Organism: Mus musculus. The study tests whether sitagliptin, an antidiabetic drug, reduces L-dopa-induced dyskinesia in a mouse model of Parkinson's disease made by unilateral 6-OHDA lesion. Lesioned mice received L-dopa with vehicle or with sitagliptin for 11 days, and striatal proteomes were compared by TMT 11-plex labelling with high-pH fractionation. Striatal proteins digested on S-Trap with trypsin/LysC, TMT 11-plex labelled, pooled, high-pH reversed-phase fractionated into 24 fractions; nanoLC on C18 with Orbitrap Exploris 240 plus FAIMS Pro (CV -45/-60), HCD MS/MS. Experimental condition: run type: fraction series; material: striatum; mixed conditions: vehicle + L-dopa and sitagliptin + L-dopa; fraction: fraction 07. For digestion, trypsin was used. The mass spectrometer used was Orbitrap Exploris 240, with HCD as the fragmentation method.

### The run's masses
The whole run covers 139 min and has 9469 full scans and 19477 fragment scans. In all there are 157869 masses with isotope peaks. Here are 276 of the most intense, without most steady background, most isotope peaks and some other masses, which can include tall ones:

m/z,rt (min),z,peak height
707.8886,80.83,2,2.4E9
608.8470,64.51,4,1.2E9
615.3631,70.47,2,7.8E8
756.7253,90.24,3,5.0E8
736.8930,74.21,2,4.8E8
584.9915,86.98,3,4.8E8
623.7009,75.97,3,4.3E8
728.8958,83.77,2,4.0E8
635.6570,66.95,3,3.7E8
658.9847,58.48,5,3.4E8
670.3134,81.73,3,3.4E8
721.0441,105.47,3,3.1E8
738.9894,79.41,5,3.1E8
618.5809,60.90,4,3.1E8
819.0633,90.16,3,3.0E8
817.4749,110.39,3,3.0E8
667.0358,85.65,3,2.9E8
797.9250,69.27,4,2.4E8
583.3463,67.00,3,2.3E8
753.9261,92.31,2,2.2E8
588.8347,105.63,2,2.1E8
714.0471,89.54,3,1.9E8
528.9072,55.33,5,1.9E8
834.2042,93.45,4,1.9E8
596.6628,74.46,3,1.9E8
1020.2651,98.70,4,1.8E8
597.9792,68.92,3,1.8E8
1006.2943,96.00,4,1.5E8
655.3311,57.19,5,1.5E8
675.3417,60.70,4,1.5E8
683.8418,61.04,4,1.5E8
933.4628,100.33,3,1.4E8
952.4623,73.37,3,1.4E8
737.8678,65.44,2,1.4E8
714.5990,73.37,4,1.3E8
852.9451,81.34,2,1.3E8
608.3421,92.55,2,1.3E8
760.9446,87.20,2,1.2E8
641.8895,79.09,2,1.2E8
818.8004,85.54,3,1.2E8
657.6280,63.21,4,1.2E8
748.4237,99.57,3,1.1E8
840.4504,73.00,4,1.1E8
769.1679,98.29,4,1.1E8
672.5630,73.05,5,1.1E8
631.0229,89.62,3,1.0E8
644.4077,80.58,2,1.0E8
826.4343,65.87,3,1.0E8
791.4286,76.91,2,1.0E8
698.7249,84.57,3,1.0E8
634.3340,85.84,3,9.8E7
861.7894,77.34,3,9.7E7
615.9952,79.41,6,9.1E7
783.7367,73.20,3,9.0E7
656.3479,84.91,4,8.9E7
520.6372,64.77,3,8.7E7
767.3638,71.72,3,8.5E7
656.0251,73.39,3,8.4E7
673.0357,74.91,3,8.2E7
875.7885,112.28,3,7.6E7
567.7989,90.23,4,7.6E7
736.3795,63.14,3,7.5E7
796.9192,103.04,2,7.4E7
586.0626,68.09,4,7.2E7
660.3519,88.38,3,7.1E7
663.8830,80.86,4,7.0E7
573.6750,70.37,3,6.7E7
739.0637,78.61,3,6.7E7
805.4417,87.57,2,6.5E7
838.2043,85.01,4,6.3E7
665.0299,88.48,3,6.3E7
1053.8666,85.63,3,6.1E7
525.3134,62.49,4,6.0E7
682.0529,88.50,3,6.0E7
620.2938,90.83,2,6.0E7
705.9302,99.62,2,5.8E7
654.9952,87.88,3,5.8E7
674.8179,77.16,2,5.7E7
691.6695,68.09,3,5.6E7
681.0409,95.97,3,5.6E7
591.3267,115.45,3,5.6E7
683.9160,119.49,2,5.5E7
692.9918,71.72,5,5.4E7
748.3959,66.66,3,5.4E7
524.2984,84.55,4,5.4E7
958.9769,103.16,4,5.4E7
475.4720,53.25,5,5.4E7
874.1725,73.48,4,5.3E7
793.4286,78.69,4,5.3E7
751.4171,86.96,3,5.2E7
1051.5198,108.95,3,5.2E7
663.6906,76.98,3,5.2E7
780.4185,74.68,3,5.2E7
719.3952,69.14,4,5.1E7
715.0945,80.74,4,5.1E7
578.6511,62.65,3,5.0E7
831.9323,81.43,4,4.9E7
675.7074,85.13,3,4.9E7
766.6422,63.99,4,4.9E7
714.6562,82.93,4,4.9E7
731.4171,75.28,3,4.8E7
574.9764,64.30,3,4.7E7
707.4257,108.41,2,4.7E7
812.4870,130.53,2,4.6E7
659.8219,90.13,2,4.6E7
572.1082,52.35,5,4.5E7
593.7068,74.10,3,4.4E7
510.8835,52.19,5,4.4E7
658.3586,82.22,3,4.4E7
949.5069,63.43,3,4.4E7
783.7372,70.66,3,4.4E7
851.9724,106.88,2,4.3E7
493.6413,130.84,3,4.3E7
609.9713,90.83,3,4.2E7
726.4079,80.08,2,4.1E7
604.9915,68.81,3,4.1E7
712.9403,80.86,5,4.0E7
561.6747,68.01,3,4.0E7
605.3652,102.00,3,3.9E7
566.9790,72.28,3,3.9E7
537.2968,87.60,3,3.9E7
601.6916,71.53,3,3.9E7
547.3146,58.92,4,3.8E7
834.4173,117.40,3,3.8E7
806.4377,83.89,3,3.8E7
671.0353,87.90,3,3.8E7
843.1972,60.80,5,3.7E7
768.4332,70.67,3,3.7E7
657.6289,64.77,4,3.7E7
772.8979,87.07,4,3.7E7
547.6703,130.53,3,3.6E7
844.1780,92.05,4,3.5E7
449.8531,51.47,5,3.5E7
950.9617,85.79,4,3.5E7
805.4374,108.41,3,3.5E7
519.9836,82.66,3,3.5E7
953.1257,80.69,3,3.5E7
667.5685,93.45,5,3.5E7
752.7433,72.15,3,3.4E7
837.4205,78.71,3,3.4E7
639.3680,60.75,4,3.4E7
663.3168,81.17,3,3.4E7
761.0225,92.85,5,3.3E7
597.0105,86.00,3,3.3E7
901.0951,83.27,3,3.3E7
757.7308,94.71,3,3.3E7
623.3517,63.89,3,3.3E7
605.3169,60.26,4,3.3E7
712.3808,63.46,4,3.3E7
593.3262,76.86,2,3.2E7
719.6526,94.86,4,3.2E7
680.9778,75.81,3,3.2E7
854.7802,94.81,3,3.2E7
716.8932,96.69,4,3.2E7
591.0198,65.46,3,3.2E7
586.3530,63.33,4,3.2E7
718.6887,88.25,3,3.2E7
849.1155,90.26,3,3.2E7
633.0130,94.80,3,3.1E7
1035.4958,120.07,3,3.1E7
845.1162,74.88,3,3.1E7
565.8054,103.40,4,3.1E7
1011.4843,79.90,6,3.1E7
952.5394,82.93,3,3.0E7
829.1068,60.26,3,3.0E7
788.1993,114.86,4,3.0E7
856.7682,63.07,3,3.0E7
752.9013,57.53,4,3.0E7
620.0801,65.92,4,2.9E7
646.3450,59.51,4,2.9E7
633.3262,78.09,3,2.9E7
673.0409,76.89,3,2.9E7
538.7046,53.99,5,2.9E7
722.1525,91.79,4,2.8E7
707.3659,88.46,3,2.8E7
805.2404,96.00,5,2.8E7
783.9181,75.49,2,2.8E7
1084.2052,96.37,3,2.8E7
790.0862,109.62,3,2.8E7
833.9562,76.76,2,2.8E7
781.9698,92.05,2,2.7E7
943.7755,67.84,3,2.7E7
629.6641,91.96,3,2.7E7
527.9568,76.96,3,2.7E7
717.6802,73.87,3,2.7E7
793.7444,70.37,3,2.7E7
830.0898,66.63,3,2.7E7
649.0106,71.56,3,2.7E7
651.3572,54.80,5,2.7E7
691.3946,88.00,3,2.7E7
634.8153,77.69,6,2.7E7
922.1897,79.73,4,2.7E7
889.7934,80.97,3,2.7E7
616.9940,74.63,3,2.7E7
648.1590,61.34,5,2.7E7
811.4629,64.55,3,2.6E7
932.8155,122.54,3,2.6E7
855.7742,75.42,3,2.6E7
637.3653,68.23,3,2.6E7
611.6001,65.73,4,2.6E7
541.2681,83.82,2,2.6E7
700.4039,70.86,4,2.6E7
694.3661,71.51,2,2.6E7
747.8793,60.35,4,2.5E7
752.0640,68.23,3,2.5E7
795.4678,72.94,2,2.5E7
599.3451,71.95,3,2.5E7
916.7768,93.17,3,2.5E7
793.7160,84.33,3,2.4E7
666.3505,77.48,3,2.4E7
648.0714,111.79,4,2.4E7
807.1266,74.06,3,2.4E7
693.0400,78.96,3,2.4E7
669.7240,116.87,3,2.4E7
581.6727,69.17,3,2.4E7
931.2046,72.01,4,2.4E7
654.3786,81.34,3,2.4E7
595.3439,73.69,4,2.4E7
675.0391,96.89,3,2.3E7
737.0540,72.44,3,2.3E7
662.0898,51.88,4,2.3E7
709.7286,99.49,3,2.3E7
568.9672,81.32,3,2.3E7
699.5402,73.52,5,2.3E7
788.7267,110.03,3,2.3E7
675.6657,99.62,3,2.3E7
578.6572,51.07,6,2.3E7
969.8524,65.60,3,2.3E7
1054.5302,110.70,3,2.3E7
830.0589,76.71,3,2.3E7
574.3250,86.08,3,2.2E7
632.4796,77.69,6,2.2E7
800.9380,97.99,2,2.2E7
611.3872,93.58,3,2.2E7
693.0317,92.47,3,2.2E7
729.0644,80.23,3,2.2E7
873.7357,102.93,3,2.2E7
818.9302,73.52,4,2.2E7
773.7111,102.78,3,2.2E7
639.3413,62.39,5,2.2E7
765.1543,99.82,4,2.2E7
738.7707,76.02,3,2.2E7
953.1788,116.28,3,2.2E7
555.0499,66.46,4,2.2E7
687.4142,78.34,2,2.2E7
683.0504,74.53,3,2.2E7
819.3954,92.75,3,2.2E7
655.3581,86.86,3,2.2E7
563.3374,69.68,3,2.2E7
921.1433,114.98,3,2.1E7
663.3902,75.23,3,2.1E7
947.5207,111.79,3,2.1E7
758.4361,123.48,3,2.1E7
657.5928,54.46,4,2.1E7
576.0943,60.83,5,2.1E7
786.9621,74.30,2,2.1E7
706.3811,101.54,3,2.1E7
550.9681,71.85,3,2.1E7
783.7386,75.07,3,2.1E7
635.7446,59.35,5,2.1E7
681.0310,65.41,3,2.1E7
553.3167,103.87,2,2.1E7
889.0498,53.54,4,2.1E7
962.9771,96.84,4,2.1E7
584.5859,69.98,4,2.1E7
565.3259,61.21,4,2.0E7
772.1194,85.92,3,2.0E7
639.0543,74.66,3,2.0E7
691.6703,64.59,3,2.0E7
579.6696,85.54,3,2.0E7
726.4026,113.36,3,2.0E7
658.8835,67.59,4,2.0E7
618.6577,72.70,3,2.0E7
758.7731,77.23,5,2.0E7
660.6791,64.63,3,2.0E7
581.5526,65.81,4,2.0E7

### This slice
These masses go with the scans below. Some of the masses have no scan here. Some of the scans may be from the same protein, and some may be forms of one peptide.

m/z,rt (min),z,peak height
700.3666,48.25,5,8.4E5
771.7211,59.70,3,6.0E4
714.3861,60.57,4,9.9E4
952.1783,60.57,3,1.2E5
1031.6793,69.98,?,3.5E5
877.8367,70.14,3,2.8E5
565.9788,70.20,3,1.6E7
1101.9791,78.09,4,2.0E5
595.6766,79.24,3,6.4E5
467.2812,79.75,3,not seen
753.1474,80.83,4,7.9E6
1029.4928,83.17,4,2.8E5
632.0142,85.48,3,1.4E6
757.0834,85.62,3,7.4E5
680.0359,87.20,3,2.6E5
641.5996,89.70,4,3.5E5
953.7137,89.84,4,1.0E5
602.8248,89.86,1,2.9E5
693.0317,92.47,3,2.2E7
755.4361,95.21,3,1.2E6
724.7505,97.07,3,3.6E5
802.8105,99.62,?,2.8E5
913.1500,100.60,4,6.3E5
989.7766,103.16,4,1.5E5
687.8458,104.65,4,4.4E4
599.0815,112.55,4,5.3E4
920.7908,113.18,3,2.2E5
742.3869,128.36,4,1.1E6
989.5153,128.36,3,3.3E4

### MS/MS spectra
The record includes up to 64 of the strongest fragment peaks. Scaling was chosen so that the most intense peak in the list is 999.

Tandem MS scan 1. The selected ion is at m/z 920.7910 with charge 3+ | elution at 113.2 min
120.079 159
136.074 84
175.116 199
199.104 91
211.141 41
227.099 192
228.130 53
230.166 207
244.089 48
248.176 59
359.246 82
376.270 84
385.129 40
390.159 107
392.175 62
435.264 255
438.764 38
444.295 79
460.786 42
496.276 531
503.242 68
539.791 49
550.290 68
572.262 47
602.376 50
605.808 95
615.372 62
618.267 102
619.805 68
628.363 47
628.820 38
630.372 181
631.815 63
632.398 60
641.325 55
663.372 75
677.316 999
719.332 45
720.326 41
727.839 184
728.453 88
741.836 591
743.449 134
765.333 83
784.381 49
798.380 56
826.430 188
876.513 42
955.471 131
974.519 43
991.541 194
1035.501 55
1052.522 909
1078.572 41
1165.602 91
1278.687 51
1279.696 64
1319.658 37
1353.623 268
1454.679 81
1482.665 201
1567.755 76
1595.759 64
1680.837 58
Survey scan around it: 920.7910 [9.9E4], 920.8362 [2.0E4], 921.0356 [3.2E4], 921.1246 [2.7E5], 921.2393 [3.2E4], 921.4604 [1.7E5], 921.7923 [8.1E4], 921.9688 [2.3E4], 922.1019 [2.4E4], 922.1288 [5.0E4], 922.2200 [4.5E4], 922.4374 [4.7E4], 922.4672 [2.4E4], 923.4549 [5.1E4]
Marked peaks:
  175.116 y1
  435.264 y3
  550.290 y4
  663.372 y5
  826.430 y6
  955.471 y7
  1052.522 y8
  1165.602 y9
  1278.687 y10
  632.398 b3
  876.513 b5
  438.764 b5^2
  991.541 b6
  496.276 b6^2
  1078.572 b7
  539.791 b7^2
  619.805 b8^2
  1353.623 b9
  677.316 b9^2
  1482.665 b10
  741.836 b10^2
  1595.759 b11
  798.380 b11^2
  1035.501 y8-NH3
  615.372 b3-NH3
  728.453 b4-NH3
  974.519 b6-NH3
  1454.679 a10
  1567.755 a11
  199.104 PE-CO internal
  211.141 IP internal
  227.099 PE internal
  390.159 PEY internal
  392.175 YLN(+0.98) internal
  503.242 IPEY internal
  618.267 PEYLN(+0.98) internal
  765.333 PEYLN(+0.98)F internal
  120.079 immonium F
  136.074 immonium Y
  230.166 whole tag
  1279.696 y10 13C
Best candidate: (+229.16)-RVFIMDSC(+57.02)DELIPEYLN(+0.98)FIR
Assignment confidence: 0.99

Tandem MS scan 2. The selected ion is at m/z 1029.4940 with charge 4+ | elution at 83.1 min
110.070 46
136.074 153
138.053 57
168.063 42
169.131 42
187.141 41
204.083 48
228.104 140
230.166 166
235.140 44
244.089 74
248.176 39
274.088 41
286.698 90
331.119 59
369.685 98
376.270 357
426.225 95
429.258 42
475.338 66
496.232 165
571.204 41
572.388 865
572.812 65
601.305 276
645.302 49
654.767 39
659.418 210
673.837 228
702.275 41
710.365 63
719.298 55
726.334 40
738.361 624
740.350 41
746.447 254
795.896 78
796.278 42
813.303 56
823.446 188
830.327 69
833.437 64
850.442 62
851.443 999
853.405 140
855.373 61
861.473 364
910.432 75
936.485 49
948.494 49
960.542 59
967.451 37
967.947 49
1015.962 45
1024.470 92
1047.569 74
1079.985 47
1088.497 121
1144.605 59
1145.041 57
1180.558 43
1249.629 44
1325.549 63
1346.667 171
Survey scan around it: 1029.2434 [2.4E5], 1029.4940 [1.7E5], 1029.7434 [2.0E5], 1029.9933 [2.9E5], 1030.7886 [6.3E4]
Marked peaks:
  376.270 y1
  475.338 y2
  572.388 y3
  286.698 y3^2
  659.418 y4
  746.447 y5
  861.473 y6
  960.542 y7
  1047.569 y8
  1249.629 y10
  429.258 b2
  601.305 b4
  738.361 b5
  369.685 b5^2
  851.443 b6
  426.225 b6^2
  948.494 b7
  1144.605 b9
  572.812 b9^2
  1346.667 b11
  673.837 b11^2
  795.896 b13^2
  853.405 b14^2
  910.432 b15^2
  967.451 b16^2
  1024.470 b17^2
  1088.497 b18^2
  1145.041 b19^2
  1180.558 b20^2
  833.437 b6-H2O
  1015.962 b17-NH3^2
  1079.985 b18-NH3^2
  710.365 a5
  823.446 a6
  244.089 DQ internal
  331.119 DQS internal
  496.232 PPVSD internal
  702.275 PFDNNN internal
  110.070 immonium H
  136.074 immonium Y
  230.166 whole tag
  967.947 b16^2 13C
Best candidate: (+229.16)-AQGDHLPPVSDPFDNNNQIAYVDQSDSVDSSPVK(+229.16) selected as M+1
Assignment confidence: 0.98

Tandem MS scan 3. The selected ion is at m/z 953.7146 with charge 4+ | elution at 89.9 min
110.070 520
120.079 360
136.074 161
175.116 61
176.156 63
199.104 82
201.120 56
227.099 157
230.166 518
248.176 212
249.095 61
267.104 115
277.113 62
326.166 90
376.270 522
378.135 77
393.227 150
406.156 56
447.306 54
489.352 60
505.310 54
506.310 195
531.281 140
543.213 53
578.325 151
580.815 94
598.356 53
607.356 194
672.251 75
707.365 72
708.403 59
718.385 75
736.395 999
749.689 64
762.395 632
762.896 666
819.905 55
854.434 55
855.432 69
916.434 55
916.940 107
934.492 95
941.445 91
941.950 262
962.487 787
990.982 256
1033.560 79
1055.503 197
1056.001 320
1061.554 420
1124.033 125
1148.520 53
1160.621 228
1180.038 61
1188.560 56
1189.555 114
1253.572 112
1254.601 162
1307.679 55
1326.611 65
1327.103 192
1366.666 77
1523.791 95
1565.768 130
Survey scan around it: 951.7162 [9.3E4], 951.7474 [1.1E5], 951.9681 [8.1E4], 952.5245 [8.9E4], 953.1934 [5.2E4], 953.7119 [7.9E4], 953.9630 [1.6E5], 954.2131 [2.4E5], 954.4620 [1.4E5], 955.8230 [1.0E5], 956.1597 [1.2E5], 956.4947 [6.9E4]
Marked peaks:
  376.270 y1
  578.325 y3
  707.365 y4
  854.434 y5
  1254.601 y9
  1523.791 y11
  762.395 y11^2
  819.905 y12^2
  941.445 y14^2
  990.982 y15^2
  1055.503 y16^2
  1124.033 y17^2
  749.689 y17^3
  1188.560 y18^2
  1326.611 y20^2
  393.227 b1
  506.310 b2
  607.356 b3
  736.395 b4
  962.487 b6
  1061.554 b7
  1160.621 b8
  1307.679 b9
  1565.768 b11
  916.434 b13^2
  1180.038 y18-NH3^2
  718.385 b4-H2O
  708.403 a4
  934.492 a6
  1033.560 a7
  199.104 EP-CO internal
  227.099 EP internal
  249.095 EH-H2O internal
  267.104 EH internal
  277.113 FE internal
  326.166 PEV internal
  406.156 FEE internal
  543.213 FEEH internal
  110.070 immonium H
  120.079 immonium F
  136.074 immonium Y
  230.166 whole tag
  762.896 y11^2 13C
  916.940 b13^2 13C
  1056.001 y16^2 13C
  1327.103 y20^2 13C
Best candidate: (+229.16)-YITEPEVVFEEHEVNEDIRPMTAFESDK(+229.16)
Assignment confidence: 0.99

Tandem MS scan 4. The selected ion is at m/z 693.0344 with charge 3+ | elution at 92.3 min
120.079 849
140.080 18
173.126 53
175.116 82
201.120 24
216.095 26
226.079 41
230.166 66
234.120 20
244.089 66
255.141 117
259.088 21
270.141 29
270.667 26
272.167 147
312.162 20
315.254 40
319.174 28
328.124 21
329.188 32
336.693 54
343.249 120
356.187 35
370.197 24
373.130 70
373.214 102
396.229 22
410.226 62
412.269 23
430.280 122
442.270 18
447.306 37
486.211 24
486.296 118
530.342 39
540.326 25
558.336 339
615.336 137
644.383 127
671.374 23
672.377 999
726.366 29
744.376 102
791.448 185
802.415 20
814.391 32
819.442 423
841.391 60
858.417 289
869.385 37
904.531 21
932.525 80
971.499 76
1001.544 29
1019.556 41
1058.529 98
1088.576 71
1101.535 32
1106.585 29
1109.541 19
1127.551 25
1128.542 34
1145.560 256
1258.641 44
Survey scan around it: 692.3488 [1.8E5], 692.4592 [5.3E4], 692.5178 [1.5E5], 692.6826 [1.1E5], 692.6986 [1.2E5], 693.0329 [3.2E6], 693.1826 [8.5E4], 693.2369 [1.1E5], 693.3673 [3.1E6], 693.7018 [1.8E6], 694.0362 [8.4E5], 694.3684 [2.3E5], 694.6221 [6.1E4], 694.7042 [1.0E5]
Marked peaks:
  175.116 y1
  272.167 y2
  373.214 y3
  486.296 y4
  615.336 y5
  744.376 y6
  858.417 y7
  971.499 y8
  1058.529 y9
  1145.560 y10
  1258.641 y11
  343.249 b1
  430.280 b2
  558.336 b3
  672.377 b4
  819.442 b5
  932.525 b6
  1019.556 b7
  1106.585 b8
  255.141 y2-NH3
  356.187 y3-NH3
  726.366 y6-H2O
  841.391 y7-NH3
  1127.551 y10-H2O
  1128.542 y10-NH3
  412.269 b2-H2O
  540.326 b3-H2O
  802.415 b5-NH3
  1001.544 b7-H2O
  1088.576 b8-H2O
  315.254 a1
  530.342 a3
  644.383 a4
  791.448 a5
  904.531 a6
  173.126 LS-CO internal
  201.120 LS internal
  216.095 SQ internal
  226.079 NE-H2O internal
  244.089 NE internal
  259.088 EE internal
  373.130 NEE internal
  486.211 INEE internal
  120.079 immonium F
  230.166 whole tag
Best candidate: (+229.16)-ISQNFLSSINEEITPR
Assignment confidence: 0.99

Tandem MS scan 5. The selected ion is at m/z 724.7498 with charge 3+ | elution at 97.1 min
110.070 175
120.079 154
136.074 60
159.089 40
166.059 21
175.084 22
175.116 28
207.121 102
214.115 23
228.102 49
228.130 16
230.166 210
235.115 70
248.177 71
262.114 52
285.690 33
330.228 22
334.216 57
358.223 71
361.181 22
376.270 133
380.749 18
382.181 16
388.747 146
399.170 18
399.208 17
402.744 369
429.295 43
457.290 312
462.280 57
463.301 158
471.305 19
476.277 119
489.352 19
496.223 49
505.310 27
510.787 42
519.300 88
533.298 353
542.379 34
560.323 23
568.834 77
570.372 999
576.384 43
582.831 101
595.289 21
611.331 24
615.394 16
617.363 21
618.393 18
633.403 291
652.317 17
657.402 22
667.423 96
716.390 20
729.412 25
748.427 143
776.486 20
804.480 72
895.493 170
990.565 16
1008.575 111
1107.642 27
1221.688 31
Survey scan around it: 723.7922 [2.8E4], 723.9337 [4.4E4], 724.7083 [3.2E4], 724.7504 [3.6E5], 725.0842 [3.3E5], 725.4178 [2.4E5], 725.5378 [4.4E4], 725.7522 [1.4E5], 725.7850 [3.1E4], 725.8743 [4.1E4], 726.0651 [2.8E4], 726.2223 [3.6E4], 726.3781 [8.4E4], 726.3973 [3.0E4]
Marked peaks:
  376.270 y1
  463.301 y2
  576.384 y3
  633.403 y4
  748.427 y5
  895.493 y6
  1008.575 y7
  1107.642 y8
  1221.688 y9
  358.223 b2
  457.290 b3
  570.372 b4
  667.423 b5
  804.480 b6
  402.744 b6^2
  476.277 b7^2
  533.298 b8^2
  582.831 b9^2
  615.394 y4-H2O
  990.565 y7-H2O
  330.228 a2
  429.295 a3
  542.379 a4
  776.486 a6
  207.121 PH-CO internal
  214.115 NV internal
  235.115 PH internal
  262.114 FN internal
  361.181 FNV internal
  382.181 PHF internal
  399.170 HFN internal
  496.223 PHFN internal
  595.289 PHFNV internal
  110.070 immonium H
  120.079 immonium F
  230.166 whole tag
Best candidate: (+229.16)-GAVLPHFNVLFDGLSK(+229.16)
Assignment confidence: 0.99

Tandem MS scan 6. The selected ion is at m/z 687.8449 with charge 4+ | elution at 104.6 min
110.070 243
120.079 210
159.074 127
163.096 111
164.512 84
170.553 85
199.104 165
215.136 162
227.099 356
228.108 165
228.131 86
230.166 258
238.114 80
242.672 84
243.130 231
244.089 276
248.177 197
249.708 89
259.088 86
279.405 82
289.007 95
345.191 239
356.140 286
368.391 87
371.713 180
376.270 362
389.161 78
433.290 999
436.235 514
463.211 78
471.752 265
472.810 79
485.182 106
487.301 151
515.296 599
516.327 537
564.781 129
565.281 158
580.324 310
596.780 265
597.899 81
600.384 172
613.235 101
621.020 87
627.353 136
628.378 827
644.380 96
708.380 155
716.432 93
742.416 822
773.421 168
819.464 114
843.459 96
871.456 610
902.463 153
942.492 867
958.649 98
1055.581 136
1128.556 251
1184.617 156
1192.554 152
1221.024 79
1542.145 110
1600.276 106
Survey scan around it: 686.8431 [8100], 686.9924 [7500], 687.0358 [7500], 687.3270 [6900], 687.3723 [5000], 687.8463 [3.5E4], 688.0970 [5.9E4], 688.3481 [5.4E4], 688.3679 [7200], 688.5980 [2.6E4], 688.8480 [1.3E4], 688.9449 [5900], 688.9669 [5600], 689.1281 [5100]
Marked peaks:
  376.270 y1
  433.290 y2
  580.324 y3
  708.380 y4
  1192.554 y8
  596.780 y8^2
  345.191 b1
  515.296 b3
  628.378 b4
  742.416 b5
  871.456 b6
  942.492 b7
  1055.581 b8
  1184.617 b9
  516.327 y3-CH4SO
  644.380 y4-CH4SO
  773.421 y5-CH4SO
  902.463 y6-CH4SO
  1128.556 y8-CH4SO
  564.781 y8-CH4SO^2
  487.301 a3
  600.384 a4
  843.459 a6
  159.074 TG internal
  199.104 TP internal
  215.136 LT internal
  227.099 PE internal
  228.131 LN internal
  243.130 LE internal
  244.089 NE internal
  259.088 EE internal
  356.140 PEE internal
  485.182 PEEE internal
  613.235 PEEEQ internal
  230.166 whole tag
  565.281 y8-CH4SO^2 13C
Best candidate: (+229.16)-N(+0.98)GLLNEALELTGTPEEEQM(+15.99)GK(+229.16)
Assignment confidence: 0.99

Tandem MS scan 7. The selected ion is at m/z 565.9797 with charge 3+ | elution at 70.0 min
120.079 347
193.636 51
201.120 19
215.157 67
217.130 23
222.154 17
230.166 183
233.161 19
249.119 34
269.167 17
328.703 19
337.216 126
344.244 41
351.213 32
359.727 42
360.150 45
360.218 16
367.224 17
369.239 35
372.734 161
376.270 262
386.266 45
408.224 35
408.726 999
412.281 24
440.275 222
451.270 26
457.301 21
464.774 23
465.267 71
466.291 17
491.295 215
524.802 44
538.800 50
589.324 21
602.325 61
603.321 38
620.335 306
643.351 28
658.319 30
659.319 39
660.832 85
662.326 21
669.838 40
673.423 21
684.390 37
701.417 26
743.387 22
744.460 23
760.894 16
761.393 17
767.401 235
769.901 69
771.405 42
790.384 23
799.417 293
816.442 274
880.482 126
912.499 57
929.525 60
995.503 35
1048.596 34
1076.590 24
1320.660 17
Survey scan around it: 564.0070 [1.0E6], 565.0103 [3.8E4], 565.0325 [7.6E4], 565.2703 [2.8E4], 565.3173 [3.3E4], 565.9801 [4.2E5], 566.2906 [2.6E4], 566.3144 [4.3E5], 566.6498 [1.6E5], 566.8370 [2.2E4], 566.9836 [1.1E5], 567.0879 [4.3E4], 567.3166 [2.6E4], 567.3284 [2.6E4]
Marked peaks:
  376.270 y1
  491.295 y2
  620.335 y3
  767.401 y4
  880.482 y5
  995.503 y6
  386.266 b1
  193.636 b1^2
  457.301 b2
  701.417 b4
  351.213 b4^2
  816.442 b5
  408.726 b5^2
  929.525 b6
  465.267 b6^2
  1076.590 b7
  538.800 b7^2
  603.321 b8^2
  1320.660 b9
  660.832 b9^2
  602.325 y3-H2O
  440.275 b2-NH3
  269.167 b3-NH3^2
  684.390 b4-NH3
  799.417 b5-NH3
  912.499 b6-NH3
  673.423 a4
  1048.596 a7
  360.150 PFD internal
  120.079 immonium F
  230.166 whole tag
Best candidate: (+229.16)-RAPFDLFEN(+0.98)K(+229.16)
Assignment confidence: 0.99

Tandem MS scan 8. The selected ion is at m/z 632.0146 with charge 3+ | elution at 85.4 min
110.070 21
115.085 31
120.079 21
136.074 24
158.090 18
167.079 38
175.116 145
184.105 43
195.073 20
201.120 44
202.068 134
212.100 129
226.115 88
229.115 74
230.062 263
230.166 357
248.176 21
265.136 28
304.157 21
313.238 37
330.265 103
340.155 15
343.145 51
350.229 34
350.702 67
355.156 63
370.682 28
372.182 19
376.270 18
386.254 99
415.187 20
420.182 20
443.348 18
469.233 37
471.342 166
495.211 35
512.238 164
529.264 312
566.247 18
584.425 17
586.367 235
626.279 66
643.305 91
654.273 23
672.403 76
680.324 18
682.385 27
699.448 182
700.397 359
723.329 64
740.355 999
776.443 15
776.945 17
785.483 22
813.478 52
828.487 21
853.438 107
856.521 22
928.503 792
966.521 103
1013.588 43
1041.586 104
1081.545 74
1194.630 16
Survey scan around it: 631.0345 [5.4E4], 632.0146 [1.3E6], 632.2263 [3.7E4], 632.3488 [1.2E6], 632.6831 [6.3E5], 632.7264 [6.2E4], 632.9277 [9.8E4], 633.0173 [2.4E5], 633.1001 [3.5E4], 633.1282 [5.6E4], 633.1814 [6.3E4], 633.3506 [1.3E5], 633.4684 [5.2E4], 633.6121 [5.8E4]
Marked peaks:
  175.116 y1
  304.157 y2
  529.264 y4
  265.136 y4^2
  643.305 y5
  740.355 y6
  370.682 y6^2
  853.438 y7
  966.521 y8
  1081.545 y9
  1194.630 y10
  700.397 b3
  350.702 b3^2
  813.478 b4
  928.503 b5
  1041.586 b6
  158.090 y1-NH3
  415.187 y3-NH3
  512.238 y4-NH3
  626.279 y5-NH3
  723.329 y6-NH3
  682.385 b3-H2O
  672.403 a3
  785.483 a4
  1013.588 a6
  184.105 PN-CO internal
  201.120 ID-CO internal
  212.100 PN internal
  226.115 PQ internal
  229.115 ID internal
  340.155 NPQ internal
  355.156 PQE internal
  566.247 PNPQE internal
  230.166 whole tag
Best candidate: (+229.16)-ELK(+100.02)IDIIPNPQER
Assignment confidence: 0.90

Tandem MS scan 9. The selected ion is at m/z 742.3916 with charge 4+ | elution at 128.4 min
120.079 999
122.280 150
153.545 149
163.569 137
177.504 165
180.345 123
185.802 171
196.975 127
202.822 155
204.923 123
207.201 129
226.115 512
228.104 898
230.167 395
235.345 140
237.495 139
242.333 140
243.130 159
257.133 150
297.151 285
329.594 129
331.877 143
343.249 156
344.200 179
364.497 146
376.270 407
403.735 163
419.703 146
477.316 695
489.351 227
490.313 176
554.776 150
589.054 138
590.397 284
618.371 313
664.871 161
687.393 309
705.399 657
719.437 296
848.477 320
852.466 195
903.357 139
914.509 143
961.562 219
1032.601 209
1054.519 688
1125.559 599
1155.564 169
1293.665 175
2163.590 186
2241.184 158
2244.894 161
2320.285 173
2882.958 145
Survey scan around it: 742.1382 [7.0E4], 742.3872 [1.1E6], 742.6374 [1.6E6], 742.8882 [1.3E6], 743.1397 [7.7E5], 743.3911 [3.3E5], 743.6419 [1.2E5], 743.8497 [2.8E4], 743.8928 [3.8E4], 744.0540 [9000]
Marked peaks:
  376.270 y1
  477.316 y2
  590.397 y3
  719.437 y4
  848.477 y5
  961.562 y6
  1032.601 y7
  664.871 y10^2
  343.249 b1
  490.313 b2
  618.371 b3
  705.399 b4
  852.466 b5
  1054.519 b7
  1125.559 b8
  687.393 b4-H2O
  297.151 PQA internal
  120.079 immonium F
  230.167 whole tag
Best candidate: (+229.16)-LFQSFSDALIDGDPQAALEELTK(+229.16)
Assignment confidence: 0.99

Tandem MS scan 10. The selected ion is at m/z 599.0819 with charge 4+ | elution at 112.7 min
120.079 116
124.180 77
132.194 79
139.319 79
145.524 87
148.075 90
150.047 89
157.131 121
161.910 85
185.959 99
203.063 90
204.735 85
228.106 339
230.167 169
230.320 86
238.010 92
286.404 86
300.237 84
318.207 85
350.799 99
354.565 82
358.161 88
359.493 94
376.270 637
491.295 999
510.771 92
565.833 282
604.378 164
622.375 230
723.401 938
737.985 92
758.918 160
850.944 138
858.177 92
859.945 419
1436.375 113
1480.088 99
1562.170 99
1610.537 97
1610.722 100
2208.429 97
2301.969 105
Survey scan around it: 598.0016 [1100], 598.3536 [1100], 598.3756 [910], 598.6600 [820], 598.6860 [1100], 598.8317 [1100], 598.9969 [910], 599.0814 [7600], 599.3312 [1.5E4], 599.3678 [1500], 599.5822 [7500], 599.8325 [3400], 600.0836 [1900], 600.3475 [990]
Marked peaks:
  376.270 y1
  491.295 y2
  604.378 y3
  565.833 b7^2
  622.375 b8^2
  723.401 b10^2
  758.918 b11^2
  859.945 b13^2
  850.944 b13-H2O^2
  203.063 SN(+0.98) internal
  120.079 immonium F
  230.167 whole tag
Best candidate: (+229.16)-EIFLRELISN(+0.98)ASDALDK(+229.16)
Assignment confidence: 0.98

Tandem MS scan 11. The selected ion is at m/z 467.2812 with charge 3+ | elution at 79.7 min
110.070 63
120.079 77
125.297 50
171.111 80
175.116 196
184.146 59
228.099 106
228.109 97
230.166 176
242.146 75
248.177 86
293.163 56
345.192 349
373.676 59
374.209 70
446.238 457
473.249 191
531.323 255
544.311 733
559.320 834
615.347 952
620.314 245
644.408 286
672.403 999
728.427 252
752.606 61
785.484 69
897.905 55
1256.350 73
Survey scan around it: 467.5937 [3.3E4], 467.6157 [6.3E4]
Marked peaks:
  175.116 y1
  374.209 y3
  544.311 y5
  615.347 y6
  728.427 y7
  345.192 b1
  446.238 b2
  559.320 b3
  672.403 b4
  785.484 b5
  531.323 a3
  644.408 a4
  171.111 GL internal
  242.146 LQ internal
  230.166 whole tag
Best candidate: (+229.16)-N(+0.98)TLLIAGLQAR
Assignment confidence: 0.99

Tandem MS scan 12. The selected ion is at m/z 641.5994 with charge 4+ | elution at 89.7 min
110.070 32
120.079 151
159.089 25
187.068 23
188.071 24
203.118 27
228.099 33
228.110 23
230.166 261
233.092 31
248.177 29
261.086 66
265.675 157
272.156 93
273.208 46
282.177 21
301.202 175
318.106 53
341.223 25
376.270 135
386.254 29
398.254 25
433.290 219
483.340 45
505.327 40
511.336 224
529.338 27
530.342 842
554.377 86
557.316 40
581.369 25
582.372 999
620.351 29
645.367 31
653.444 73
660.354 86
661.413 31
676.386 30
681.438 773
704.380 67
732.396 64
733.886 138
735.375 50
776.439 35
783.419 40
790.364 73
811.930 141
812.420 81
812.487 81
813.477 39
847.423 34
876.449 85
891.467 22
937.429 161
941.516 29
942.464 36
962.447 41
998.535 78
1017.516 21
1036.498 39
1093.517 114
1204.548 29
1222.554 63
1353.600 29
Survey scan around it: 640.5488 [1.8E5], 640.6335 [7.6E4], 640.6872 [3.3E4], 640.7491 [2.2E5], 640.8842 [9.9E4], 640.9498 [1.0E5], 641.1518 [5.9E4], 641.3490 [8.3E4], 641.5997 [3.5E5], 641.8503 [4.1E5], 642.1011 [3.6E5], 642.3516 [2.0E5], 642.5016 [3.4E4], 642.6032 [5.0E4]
Marked peaks:
  376.270 y1
  433.290 y2
  530.342 y3
  265.675 y3^2
  645.367 y4
  732.396 y5
  847.423 y6
  962.447 y7
  660.354 y8^2
  733.886 y9^2
  783.419 y10^2
  811.930 y11^2
  876.449 y12^2
  301.202 b1
  398.254 b2
  511.336 b3
  582.372 b4
  681.438 b5
  941.516 b7
  998.535 b8
  1017.516 b15^2
  273.208 a1
  483.340 a3
  554.377 a4
  653.444 a5
  187.068 EG internal
  233.092 ME-CO internal
  261.086 ME internal
  282.177 PLA internal
  318.106 MEG internal
  505.327 FK(+229.16) internal
  620.351 FK(+229.16)D internal
  661.413 GVFK(+229.16) internal
  735.375 FK(+229.16)DD internal
  120.079 immonium F
  230.166 whole tag
Best candidate: (+229.16)-APLAVMEGVFK(+229.16)DDSDPGK(+229.16)
Assignment confidence: 0.99

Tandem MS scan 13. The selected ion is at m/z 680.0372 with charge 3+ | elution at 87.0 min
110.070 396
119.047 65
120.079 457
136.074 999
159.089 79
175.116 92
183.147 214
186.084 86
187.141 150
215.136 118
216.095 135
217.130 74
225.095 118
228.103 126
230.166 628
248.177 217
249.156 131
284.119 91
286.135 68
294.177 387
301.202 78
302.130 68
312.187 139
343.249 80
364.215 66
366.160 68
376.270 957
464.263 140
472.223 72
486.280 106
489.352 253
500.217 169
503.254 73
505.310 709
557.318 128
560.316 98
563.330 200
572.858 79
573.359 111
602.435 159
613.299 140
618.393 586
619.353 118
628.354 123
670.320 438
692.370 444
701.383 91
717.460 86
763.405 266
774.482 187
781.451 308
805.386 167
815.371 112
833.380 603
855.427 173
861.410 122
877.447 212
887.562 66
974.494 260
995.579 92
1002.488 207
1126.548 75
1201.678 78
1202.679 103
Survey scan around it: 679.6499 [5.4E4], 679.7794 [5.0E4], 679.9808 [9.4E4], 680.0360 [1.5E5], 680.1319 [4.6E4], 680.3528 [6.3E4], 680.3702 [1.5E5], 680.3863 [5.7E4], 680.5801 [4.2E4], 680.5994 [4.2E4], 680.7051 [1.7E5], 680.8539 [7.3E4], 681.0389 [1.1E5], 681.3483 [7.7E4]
Marked peaks:
  376.270 y1
  505.310 y2
  618.393 y3
  781.451 y4
  995.579 y6
  225.095 b2
  500.217 b4
  613.299 b5
  670.320 b6
  833.380 b7
  815.371 b7-H2O
  1126.548 b10-H2O
  472.223 a4
  805.386 a7
  187.141 IT-CO internal
  215.136 IT internal
  216.095 SQ internal
  294.177 PIT-H2O internal
  312.187 PIT internal
  110.070 immonium H
  120.079 immonium F
  136.074 immonium Y
  230.166 whole tag
Best candidate: HSQFIGYPITLYLEK(+229.16)
Assignment confidence: 0.99

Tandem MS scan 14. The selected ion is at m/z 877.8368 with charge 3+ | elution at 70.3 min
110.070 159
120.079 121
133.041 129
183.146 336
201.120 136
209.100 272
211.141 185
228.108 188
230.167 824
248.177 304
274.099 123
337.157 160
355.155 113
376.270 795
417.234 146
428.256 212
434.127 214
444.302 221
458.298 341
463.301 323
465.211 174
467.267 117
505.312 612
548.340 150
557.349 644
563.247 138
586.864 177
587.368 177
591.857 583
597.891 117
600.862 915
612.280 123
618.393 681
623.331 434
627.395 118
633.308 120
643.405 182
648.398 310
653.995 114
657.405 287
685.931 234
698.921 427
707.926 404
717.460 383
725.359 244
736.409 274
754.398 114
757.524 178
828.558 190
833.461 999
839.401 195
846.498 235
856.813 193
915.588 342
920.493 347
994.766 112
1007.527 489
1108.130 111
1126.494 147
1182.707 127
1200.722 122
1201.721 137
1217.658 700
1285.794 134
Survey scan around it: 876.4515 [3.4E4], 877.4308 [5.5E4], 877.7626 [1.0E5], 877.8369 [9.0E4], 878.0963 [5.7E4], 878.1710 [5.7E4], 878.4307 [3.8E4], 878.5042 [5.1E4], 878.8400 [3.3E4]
Marked peaks:
  376.270 y1
  463.301 y2
  623.331 y3
  736.409 y4
  833.461 y5
  417.234 y5^2
  920.493 y6
  1007.527 y7
  1217.658 y9
  757.524 b3
  828.558 b4
  915.588 b5
  458.298 b5^2
  557.349 b7^2
  1200.722 b8
  600.862 b8^2
  657.405 b9^2
  707.926 b10^2
  548.340 b7-H2O^2
  1182.707 b8-H2O
  591.857 b8-H2O^2
  648.398 b9-H2O^2
  698.921 b10-H2O^2
  183.146 PI-CO internal
  201.120 SI internal
  211.141 PI internal
  133.041 immonium C(cam)
  230.167 whole tag
  1201.721 b8 13C
Best candidate: (+229.16)-K(+229.16)GLASPTSITPISSPLC(+57.02)SK(+229.16)
Assignment confidence: 0.99

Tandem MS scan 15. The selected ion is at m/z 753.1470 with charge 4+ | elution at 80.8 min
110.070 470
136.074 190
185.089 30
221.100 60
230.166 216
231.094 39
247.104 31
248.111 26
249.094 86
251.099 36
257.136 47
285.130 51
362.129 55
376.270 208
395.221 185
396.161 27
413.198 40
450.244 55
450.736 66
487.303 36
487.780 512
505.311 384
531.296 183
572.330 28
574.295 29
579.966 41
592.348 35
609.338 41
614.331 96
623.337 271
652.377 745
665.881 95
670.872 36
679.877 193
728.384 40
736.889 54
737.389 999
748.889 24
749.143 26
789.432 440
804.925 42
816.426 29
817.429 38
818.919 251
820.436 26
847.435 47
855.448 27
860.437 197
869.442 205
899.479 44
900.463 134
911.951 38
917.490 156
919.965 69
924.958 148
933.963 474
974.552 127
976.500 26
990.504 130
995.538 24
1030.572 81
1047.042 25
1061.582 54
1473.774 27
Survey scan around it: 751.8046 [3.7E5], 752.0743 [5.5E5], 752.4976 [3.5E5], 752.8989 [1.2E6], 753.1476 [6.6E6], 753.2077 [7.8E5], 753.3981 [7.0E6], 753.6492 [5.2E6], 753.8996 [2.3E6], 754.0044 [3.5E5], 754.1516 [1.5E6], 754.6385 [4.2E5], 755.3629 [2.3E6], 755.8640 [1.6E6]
Marked peaks:
  376.270 y1
  505.311 y2
  652.377 y3
  789.432 y4
  395.221 y4^2
  917.490 y5
  1030.572 y6
  572.330 y7^2
  974.552 b5
  487.780 b5^2
  1061.582 b6
  531.296 b6^2
  623.337 b8^2
  679.877 b9^2
  1473.774 b10
  737.389 b10^2
  818.919 b11^2
  869.442 b12^2
  933.963 b13^2
  990.504 b14^2
  1047.042 b15^2
  487.303 y2-H2O
  899.479 y5-H2O
  900.463 y5-NH3
  450.244 y5-H2O^2
  450.736 y5-NH3^2
  614.331 b8-H2O^2
  670.872 b9-H2O^2
  728.384 b10-H2O^2
  860.437 b12-H2O^2
  924.958 b13-H2O^2
  748.889 precursor-NH3^4
  185.089 SP internal
  231.094 TE internal
  257.136 HF-CO internal
  285.130 HF internal
  413.198 PSID internal
  110.070 immonium H
  136.074 immonium Y
  230.166 whole tag
  749.143 precursor-NH3^4 13C
Best candidate: (+229.16)-SQK(+229.16)GDSPSIDYTELLQHFEK(+229.16)
Assignment confidence: 0.99

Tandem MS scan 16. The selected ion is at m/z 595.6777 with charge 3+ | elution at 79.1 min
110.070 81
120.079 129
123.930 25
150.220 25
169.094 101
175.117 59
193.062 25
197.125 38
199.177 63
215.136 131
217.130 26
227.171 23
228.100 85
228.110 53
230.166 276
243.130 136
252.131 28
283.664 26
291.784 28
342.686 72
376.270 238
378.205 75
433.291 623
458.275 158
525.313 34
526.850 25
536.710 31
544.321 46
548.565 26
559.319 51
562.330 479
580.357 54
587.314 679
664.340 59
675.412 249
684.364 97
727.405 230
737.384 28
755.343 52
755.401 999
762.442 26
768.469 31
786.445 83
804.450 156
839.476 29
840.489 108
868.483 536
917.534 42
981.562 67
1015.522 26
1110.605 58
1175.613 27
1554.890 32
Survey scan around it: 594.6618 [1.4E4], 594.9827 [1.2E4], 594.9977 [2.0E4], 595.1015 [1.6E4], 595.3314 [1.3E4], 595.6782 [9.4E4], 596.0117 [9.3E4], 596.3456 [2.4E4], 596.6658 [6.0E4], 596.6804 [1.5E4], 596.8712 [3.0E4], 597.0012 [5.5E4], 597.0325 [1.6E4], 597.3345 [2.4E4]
Marked peaks:
  376.270 y1
  433.291 y2
  562.330 y3
  675.412 y4
  804.450 y5
  917.534 y6
  458.275 b1
  587.314 b2
  684.364 b3
  342.686 b3^2
  755.401 b4
  378.205 b4^2
  868.483 b5
  981.562 b6
  1110.605 b7
  544.321 y3-H2O
  786.445 y5-H2O
  737.384 b4-H2O
  559.319 a2
  727.405 a4
  840.489 a5
  169.094 PA internal
  199.177 LL-CO internal
  215.136 LE-CO internal
  227.171 LL internal
  243.130 LE internal
  230.166 whole tag
Best candidate: (+229.16)-K(+100.02)EPALLELEGK(+229.16)
Assignment confidence: 0.90

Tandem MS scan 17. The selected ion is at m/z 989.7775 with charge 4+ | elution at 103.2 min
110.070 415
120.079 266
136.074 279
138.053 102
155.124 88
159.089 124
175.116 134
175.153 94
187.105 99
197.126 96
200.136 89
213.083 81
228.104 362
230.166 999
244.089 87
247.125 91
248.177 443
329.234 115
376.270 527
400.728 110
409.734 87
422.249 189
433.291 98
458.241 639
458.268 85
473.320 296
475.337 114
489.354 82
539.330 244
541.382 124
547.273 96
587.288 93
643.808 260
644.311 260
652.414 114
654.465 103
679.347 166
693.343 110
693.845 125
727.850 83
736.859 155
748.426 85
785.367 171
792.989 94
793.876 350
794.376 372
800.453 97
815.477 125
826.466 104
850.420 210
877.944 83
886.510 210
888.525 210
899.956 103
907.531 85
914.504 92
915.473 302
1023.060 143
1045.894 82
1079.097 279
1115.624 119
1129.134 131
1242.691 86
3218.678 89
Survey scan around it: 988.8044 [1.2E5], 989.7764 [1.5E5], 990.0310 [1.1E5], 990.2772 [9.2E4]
Marked peaks:
  376.270 y1
  539.330 y2
  652.414 y3
  815.477 y4
  886.510 y5
  907.531 y11^2
  1079.097 y14^2
  800.453 b4
  400.728 b4^2
  915.473 b5
  458.241 b5^2
  643.808 b8^2
  693.343 b9^2
  736.859 b10^2
  793.876 b11^2
  850.420 b12^2
  899.956 b13^2
  727.850 b10-H2O^2
  785.367 b11-NH3^2
  136.074 immonium Y
  159.089 immonium W
  230.166 whole tag
  644.311 b8^2 13C
  693.845 b9^2 13C
  794.376 b11^2 13C
Best candidate: (+229.16)-WRVEN(+0.98)QENVSNLVIDDTELK(+229.16)QVAYIYK(+229.16) selected as M+1
Assignment confidence: 0.90

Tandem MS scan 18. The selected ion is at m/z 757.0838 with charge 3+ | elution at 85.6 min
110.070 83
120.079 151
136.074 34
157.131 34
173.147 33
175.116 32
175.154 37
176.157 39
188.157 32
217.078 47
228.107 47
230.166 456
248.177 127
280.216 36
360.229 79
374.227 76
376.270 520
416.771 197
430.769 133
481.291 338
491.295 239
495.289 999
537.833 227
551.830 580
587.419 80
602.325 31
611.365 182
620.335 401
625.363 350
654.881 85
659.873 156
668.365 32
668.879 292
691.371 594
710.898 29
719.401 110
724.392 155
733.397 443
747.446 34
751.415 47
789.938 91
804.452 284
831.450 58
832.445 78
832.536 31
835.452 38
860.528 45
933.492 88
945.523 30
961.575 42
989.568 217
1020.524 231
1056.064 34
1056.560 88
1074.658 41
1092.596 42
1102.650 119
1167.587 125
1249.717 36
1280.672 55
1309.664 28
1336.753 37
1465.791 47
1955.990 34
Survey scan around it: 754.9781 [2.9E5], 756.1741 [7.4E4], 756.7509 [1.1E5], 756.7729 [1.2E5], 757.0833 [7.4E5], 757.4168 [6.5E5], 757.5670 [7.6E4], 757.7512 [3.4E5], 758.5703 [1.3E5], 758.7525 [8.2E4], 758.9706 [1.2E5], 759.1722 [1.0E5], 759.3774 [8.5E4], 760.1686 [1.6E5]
Marked peaks:
  376.270 y1
  491.295 y2
  620.335 y3
  691.371 y4
  804.452 y5
  933.492 y6
  1020.524 y7
  1167.587 y8
  1280.672 y9
  587.419 b1
  747.446 b2
  374.227 b2^2
  860.528 b3
  430.769 b3^2
  989.568 b4
  495.289 b4^2
  1102.650 b5
  551.830 b5^2
  1249.717 b6
  625.363 b6^2
  1336.753 b7
  668.879 b7^2
  1465.791 b8
  733.397 b8^2
  789.938 b9^2
  602.325 y3-H2O
  659.873 b7-H2O^2
  724.392 b8-H2O^2
  832.536 a3
  961.575 a4
  1074.658 a5
  217.078 SE internal
  120.079 immonium F
  230.166 whole tag
Best candidate: (+229.16)-K(+229.16)C(+57.02)LELFSELAEDK(+229.16)
Assignment confidence: 0.99

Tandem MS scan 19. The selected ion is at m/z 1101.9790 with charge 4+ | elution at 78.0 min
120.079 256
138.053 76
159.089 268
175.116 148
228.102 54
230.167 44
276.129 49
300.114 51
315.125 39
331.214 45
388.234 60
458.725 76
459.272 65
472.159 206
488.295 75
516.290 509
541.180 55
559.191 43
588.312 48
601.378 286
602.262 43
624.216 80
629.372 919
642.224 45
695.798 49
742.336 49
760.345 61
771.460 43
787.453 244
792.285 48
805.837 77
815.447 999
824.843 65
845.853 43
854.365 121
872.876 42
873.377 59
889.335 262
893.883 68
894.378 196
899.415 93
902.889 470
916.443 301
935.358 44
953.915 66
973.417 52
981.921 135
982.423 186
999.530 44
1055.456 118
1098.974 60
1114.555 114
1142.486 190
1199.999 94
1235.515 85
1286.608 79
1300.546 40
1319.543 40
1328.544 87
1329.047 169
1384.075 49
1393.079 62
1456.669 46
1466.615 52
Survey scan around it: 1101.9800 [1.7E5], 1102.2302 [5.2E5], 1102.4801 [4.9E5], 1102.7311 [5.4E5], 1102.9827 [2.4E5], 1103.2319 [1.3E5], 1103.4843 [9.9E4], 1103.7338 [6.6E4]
Marked peaks:
  175.116 y1
  459.272 y3
  588.312 y4
  916.443 y7
  458.725 y7^2
  695.798 y12^2
  805.837 y14^2
  854.365 y15^2
  902.889 y16^2
  602.262 y16^3
  981.921 y18^2
  1055.456 y19^2
  1098.974 y20^2
  1142.486 y21^2
  1199.999 y22^2
  1235.515 y23^2
  1328.544 y25^2
  331.214 b1
  388.234 b2
  516.290 b3
  629.372 b4
  815.447 b5
  999.530 b7
  1114.555 b8
  1286.608 b10
  899.415 y7-NH3
  845.853 y15-NH3^2
  893.883 y16-H2O^2
  894.378 y16-NH3^2
  973.417 y18-NH3^2
  1319.543 y25-H2O^2
  1384.075 y26-NH3^2
  1456.669 b12-H2O
  488.295 a3
  601.378 a4
  787.453 a5
  276.129 FQ internal
  300.114 PSD internal
  315.125 QGE internal
  472.159 PSDGD internal
  559.191 PSDGDS internal
  120.079 immonium F
  159.089 immonium W
  230.167 whole tag
  982.423 y18^2 13C
  1329.047 y25^2 13C
Best candidate: (+229.16)-TGQIWPSDGDSTFQGEADSSFGTPPGYGC(+57.02)AADQAEEQRR
Assignment confidence: 0.99

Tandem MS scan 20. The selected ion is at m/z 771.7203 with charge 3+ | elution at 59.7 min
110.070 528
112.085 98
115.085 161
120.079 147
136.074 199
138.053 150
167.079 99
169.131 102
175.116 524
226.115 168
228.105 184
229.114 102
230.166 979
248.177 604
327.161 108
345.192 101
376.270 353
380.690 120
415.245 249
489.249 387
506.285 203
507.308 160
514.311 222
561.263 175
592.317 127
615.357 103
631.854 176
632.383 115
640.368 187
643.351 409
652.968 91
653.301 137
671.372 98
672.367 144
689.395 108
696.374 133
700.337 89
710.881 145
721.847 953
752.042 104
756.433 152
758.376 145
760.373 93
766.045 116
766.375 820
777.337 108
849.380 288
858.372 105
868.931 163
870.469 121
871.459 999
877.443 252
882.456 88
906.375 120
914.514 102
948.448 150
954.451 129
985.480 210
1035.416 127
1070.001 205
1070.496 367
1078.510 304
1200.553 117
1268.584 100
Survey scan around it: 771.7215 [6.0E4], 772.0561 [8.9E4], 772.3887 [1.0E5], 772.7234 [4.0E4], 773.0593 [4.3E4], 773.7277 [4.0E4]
Marked peaks:
  175.116 y1
  489.249 y3
  760.373 y5
  380.690 y5^2
  721.847 y11^2
  415.245 b2
  514.311 b3
  643.351 b4
  756.433 b5
  871.459 b6
  858.372 y6-NH3
  1200.553 y9-NH3
  615.357 a4
  766.045 precursor-NH3^3
  327.161 PQT internal
  112.085 immonium R-NH3
  230.166 whole tag
Best candidate: (+229.16)-GQVQ(+0.98)LDPQTLQDRDWQR
Assignment confidence: 0.99

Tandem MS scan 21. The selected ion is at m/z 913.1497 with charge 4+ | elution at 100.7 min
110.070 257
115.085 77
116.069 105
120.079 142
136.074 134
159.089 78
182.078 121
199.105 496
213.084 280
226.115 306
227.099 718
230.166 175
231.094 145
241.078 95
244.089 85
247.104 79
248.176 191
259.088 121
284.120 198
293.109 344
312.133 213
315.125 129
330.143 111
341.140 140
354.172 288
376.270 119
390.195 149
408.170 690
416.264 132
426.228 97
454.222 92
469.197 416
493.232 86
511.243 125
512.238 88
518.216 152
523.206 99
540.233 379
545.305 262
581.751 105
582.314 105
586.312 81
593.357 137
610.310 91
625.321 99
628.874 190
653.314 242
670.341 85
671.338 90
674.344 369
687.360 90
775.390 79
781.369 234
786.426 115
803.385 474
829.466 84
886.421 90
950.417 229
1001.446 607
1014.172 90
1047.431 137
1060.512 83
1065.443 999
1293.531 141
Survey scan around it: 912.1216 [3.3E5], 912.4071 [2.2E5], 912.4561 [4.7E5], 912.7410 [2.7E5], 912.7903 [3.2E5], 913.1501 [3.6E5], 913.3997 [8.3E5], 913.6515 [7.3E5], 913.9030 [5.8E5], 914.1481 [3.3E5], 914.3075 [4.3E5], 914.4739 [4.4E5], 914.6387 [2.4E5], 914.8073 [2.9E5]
Marked peaks:
  182.078 y1
  408.170 y3
  416.264 b2
  545.305 b3
  674.344 b4
  803.385 b5
  950.417 b6
  1065.443 b7
  1293.531 b9
  293.109 y2-H2O
  518.216 y4-H2O
  886.421 b6-CH4SO
  1001.446 b7-CH4SO
  1047.431 b7-H2O
  775.390 a5
  244.089 DAG internal
  284.120 APD internal
  312.133 PMT-H2O internal
  315.125 QDA internal
  330.143 PMT internal
  341.140 PDAG internal
  354.172 PQQ internal
  454.222 PDAGL internal
  469.197 PQQD internal
  511.243 PDAGLG internal
  540.233 PQQDA internal
  653.314 PQQDAI internal
  136.074 immonium Y
  230.166 whole tag
Best candidate: (+229.16)-SVEEEM(+15.99)DPMTEEEAPDAGLGVPQQDAIQPEY
Assignment confidence: 0.90

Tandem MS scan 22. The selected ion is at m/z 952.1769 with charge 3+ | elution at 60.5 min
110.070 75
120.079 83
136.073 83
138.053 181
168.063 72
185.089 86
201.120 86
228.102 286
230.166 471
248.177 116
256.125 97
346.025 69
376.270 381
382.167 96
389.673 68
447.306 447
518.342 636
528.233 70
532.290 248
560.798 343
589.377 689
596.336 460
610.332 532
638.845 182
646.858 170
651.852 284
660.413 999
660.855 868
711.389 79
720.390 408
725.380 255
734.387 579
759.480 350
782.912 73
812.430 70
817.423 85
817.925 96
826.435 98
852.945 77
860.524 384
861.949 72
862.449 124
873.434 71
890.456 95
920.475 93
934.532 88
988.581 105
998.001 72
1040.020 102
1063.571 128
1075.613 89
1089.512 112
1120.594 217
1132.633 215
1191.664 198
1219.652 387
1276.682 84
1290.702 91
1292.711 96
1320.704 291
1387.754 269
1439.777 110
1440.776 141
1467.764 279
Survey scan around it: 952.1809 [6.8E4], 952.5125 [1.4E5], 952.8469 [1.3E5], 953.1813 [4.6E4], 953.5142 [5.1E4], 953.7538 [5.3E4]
Marked peaks:
  376.270 y1
  447.306 y2
  518.342 y3
  589.377 y4
  660.413 y5
  759.480 y6
  860.524 y7
  988.581 y8
  1075.613 y9
  1132.633 y10
  1290.702 y12
  1387.754 y13
  934.532 b4
  1063.571 b5
  532.290 b5^2
  1120.594 b6
  560.798 b6^2
  1219.652 b7
  610.332 b7^2
  1320.704 b8
  660.855 b8^2
  1467.764 b9
  734.387 b9^2
  782.912 b10^2
  826.435 b11^2
  861.949 b12^2
  890.456 b13^2
  998.001 b15^2
  651.852 b8-H2O^2
  725.380 b9-H2O^2
  817.423 b11-H2O^2
  852.945 b12-H2O^2
  1040.020 b16-NH3^2
  1191.664 a7
  1292.711 a8
  1439.777 a9
  185.089 PS internal
  201.120 VT internal
  256.125 PSA internal
  528.233 PSAGSQ internal
  120.079 immonium F
  230.166 whole tag
  817.925 b11-H2O^2 13C
  862.449 b12^2 13C
  1440.776 a9 13C
Best candidate: (+229.16)-SMK(+229.16)EEGVTFPSAGSQTVAAAAK(+229.16)
Assignment confidence: 0.99

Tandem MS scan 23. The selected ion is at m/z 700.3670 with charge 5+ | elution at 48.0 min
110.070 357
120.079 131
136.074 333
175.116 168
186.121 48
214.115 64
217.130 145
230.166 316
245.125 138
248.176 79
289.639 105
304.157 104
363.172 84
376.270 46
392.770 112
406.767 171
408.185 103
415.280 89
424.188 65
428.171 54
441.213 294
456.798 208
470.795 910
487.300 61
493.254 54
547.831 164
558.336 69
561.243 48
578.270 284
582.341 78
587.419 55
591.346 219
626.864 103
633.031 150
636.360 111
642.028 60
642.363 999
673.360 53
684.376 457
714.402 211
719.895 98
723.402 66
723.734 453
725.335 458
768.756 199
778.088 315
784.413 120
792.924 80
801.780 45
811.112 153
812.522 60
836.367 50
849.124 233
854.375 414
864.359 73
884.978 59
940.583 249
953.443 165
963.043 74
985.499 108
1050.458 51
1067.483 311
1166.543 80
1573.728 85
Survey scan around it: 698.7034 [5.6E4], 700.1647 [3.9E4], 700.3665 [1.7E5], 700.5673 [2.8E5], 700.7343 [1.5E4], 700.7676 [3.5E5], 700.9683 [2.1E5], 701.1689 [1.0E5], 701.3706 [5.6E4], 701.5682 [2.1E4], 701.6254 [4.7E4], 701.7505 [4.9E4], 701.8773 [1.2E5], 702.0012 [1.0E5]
Marked peaks:
  175.116 y1
  304.157 y2
  441.213 y3
  578.270 y4
  289.639 y4^2
  725.335 y5
  363.172 y5^2
  854.375 y6
  953.443 y7
  1067.483 y8
  1166.543 y9
  1573.728 y12
  587.419 b1
  812.522 b4
  406.767 b4^2
  940.583 b5
  470.795 b5^2
  547.831 b7^2
  591.346 b8^2
  626.864 b9^2
  684.376 b10^2
  719.895 b11^2
  784.413 b12^2
  963.043 b13^2
  642.363 b13^3
  723.734 b15^3
  778.088 b16^3
  811.112 b17^3
  849.124 b18^3
  424.188 y3-NH3
  561.243 y4-NH3
  836.367 y6-H2O
  1050.458 y8-NH3
  582.341 b8-H2O^2
  186.121 VN-CO internal
  214.115 VN internal
  217.130 PF-CO internal
  245.125 PF internal
  408.185 PFY internal
  428.171 PGSAD internal
  487.300 EK(+229.16) internal
  558.336 AEK(+229.16) internal
  673.360 DAEK(+229.16) internal
  110.070 immonium H
  120.079 immonium F
  136.074 immonium Y
  230.166 whole tag
Best candidate: (+229.16)-K(+229.16)GPAQPGSADAEK(+229.16)PFYVNVEFHHER
Assignment confidence: 0.99

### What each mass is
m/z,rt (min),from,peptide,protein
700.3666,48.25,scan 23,(+229.16)-K(+229.16)GPAQPGSADAEK(+229.16)PFYVNVEFHHER,Bcr
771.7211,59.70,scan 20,(+229.16)-GQVQ(+0.98)LDPQTLQDRDWQR,Bcr
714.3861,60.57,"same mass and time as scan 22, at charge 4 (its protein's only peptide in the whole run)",(+229.16)-SMK(+229.16)EEGVTFPSAGSQTVAAAAK(+229.16),Stam2 (rests on one peptide)
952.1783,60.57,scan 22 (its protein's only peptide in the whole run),(+229.16)-SMK(+229.16)EEGVTFPSAGSQTVAAAAK(+229.16),Stam2 (rests on one peptide)
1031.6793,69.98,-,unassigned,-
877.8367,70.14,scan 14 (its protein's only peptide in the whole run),(+229.16)-K(+229.16)GLASPTSITPISSPLC(+57.02)SK(+229.16),Svil (rests on one peptide)
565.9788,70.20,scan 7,(+229.16)-RAPFDLFEN(+0.98)K(+229.16),Hsp90ab1
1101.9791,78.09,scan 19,(+229.16)-TGQIWPSDGDSTFQGEADSSFGTPPGYGC(+57.02)AADQAEEQRR,Bcr
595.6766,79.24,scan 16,(+229.16)-K(+100.02)EPALLELEGK(+229.16),Cap1
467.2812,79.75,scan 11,(+229.16)-N(+0.98)TLLIAGLQAR,Ddost
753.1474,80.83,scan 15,(+229.16)-SQK(+229.16)GDSPSIDYTELLQHFEK(+229.16),Vac14
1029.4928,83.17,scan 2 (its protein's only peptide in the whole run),(+229.16)-AQGDHLPPVSDPFDNNNQIAYVDQSDSVDSSPVK(+229.16) selected as M+1,Usp31 (rests on one peptide)
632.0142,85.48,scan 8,(+229.16)-ELK(+100.02)IDIIPNPQER,Hsp90ab1
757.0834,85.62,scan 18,(+229.16)-K(+229.16)C(+57.02)LELFSELAEDK(+229.16),Hsp90ab1
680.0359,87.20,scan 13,HSQFIGYPITLYLEK(+229.16),Hsp90ab1
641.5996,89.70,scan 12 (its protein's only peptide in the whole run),(+229.16)-APLAVMEGVFK(+229.16)DDSDPGK(+229.16),Usp31 (rests on one peptide)
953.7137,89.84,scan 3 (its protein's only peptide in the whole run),(+229.16)-YITEPEVVFEEHEVNEDIRPMTAFESDK(+229.16),Grsf1 (rests on one peptide)
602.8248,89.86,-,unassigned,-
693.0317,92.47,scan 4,(+229.16)-ISQNFLSSINEEITPR,Bcr
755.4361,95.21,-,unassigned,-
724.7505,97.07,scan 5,(+229.16)-GAVLPHFNVLFDGLSK(+229.16),Vac14
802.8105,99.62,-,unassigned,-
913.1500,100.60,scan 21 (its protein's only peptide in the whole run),(+229.16)-SVEEEM(+15.99)DPMTEEEAPDAGLGVPQQDAIQPEY,Camk4 (rests on one peptide)
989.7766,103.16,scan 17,(+229.16)-WRVEN(+0.98)QENVSNLVIDDTELK(+229.16)QVAYIYK(+229.16) selected as M+1,Cap1
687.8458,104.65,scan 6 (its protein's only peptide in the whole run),(+229.16)-N(+0.98)GLLNEALELTGTPEEEQM(+15.99)GK(+229.16),Kcnd3 (rests on one peptide)
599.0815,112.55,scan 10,(+229.16)-EIFLRELISN(+0.98)ASDALDK(+229.16),Hsp90ab1 (or a close relative)
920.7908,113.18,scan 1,(+229.16)-RVFIMDSC(+57.02)DELIPEYLN(+0.98)FIR,Hsp90ab1
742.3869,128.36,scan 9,(+229.16)-LFQSFSDALIDGDPQAALEELTK(+229.16),Sugt1
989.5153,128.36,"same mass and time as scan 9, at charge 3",(+229.16)-LFQSFSDALIDGDPQAALEELTK(+229.16),Sugt1

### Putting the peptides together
- Scans 1, 7, 8, 10, 13 and 18: 6 peptides of Heat shock protein HSP 90-beta (Hsp90ab1, P11499). These scans cover residues 37-53, 70-82, 205-219, 338-347, 359-378 and 411-423 of its 724 residues. 1 of the peptides could also come from a close relative.
- Scans 2 and 12: 2 peptides of ubiquitinyl hydrolase 1 (Usp31, E9Q6Y8). These scans cover residues 933-950 and 964-997 of its 1344 residues.
- Scans 4, 19, 20 and 23: 4 peptides of Breakpoint cluster region protein (Bcr, Q6PAJ1). These scans cover residues 163-187, 412-450, 679-694 and 1000-1016 of its 1270 residues.
- Scans 5 and 15: 2 peptides of Protein VAC14 homolog (Vac14, Q80WQ2). These scans cover residues 126-141 and 738-757 of its 782 residues.
- Scans 16 and 17: 2 peptides of Adenylyl cyclase-associated protein 1 (Cap1, P40124). These scans cover residues 316-326 and 328-354 of its 474 residues.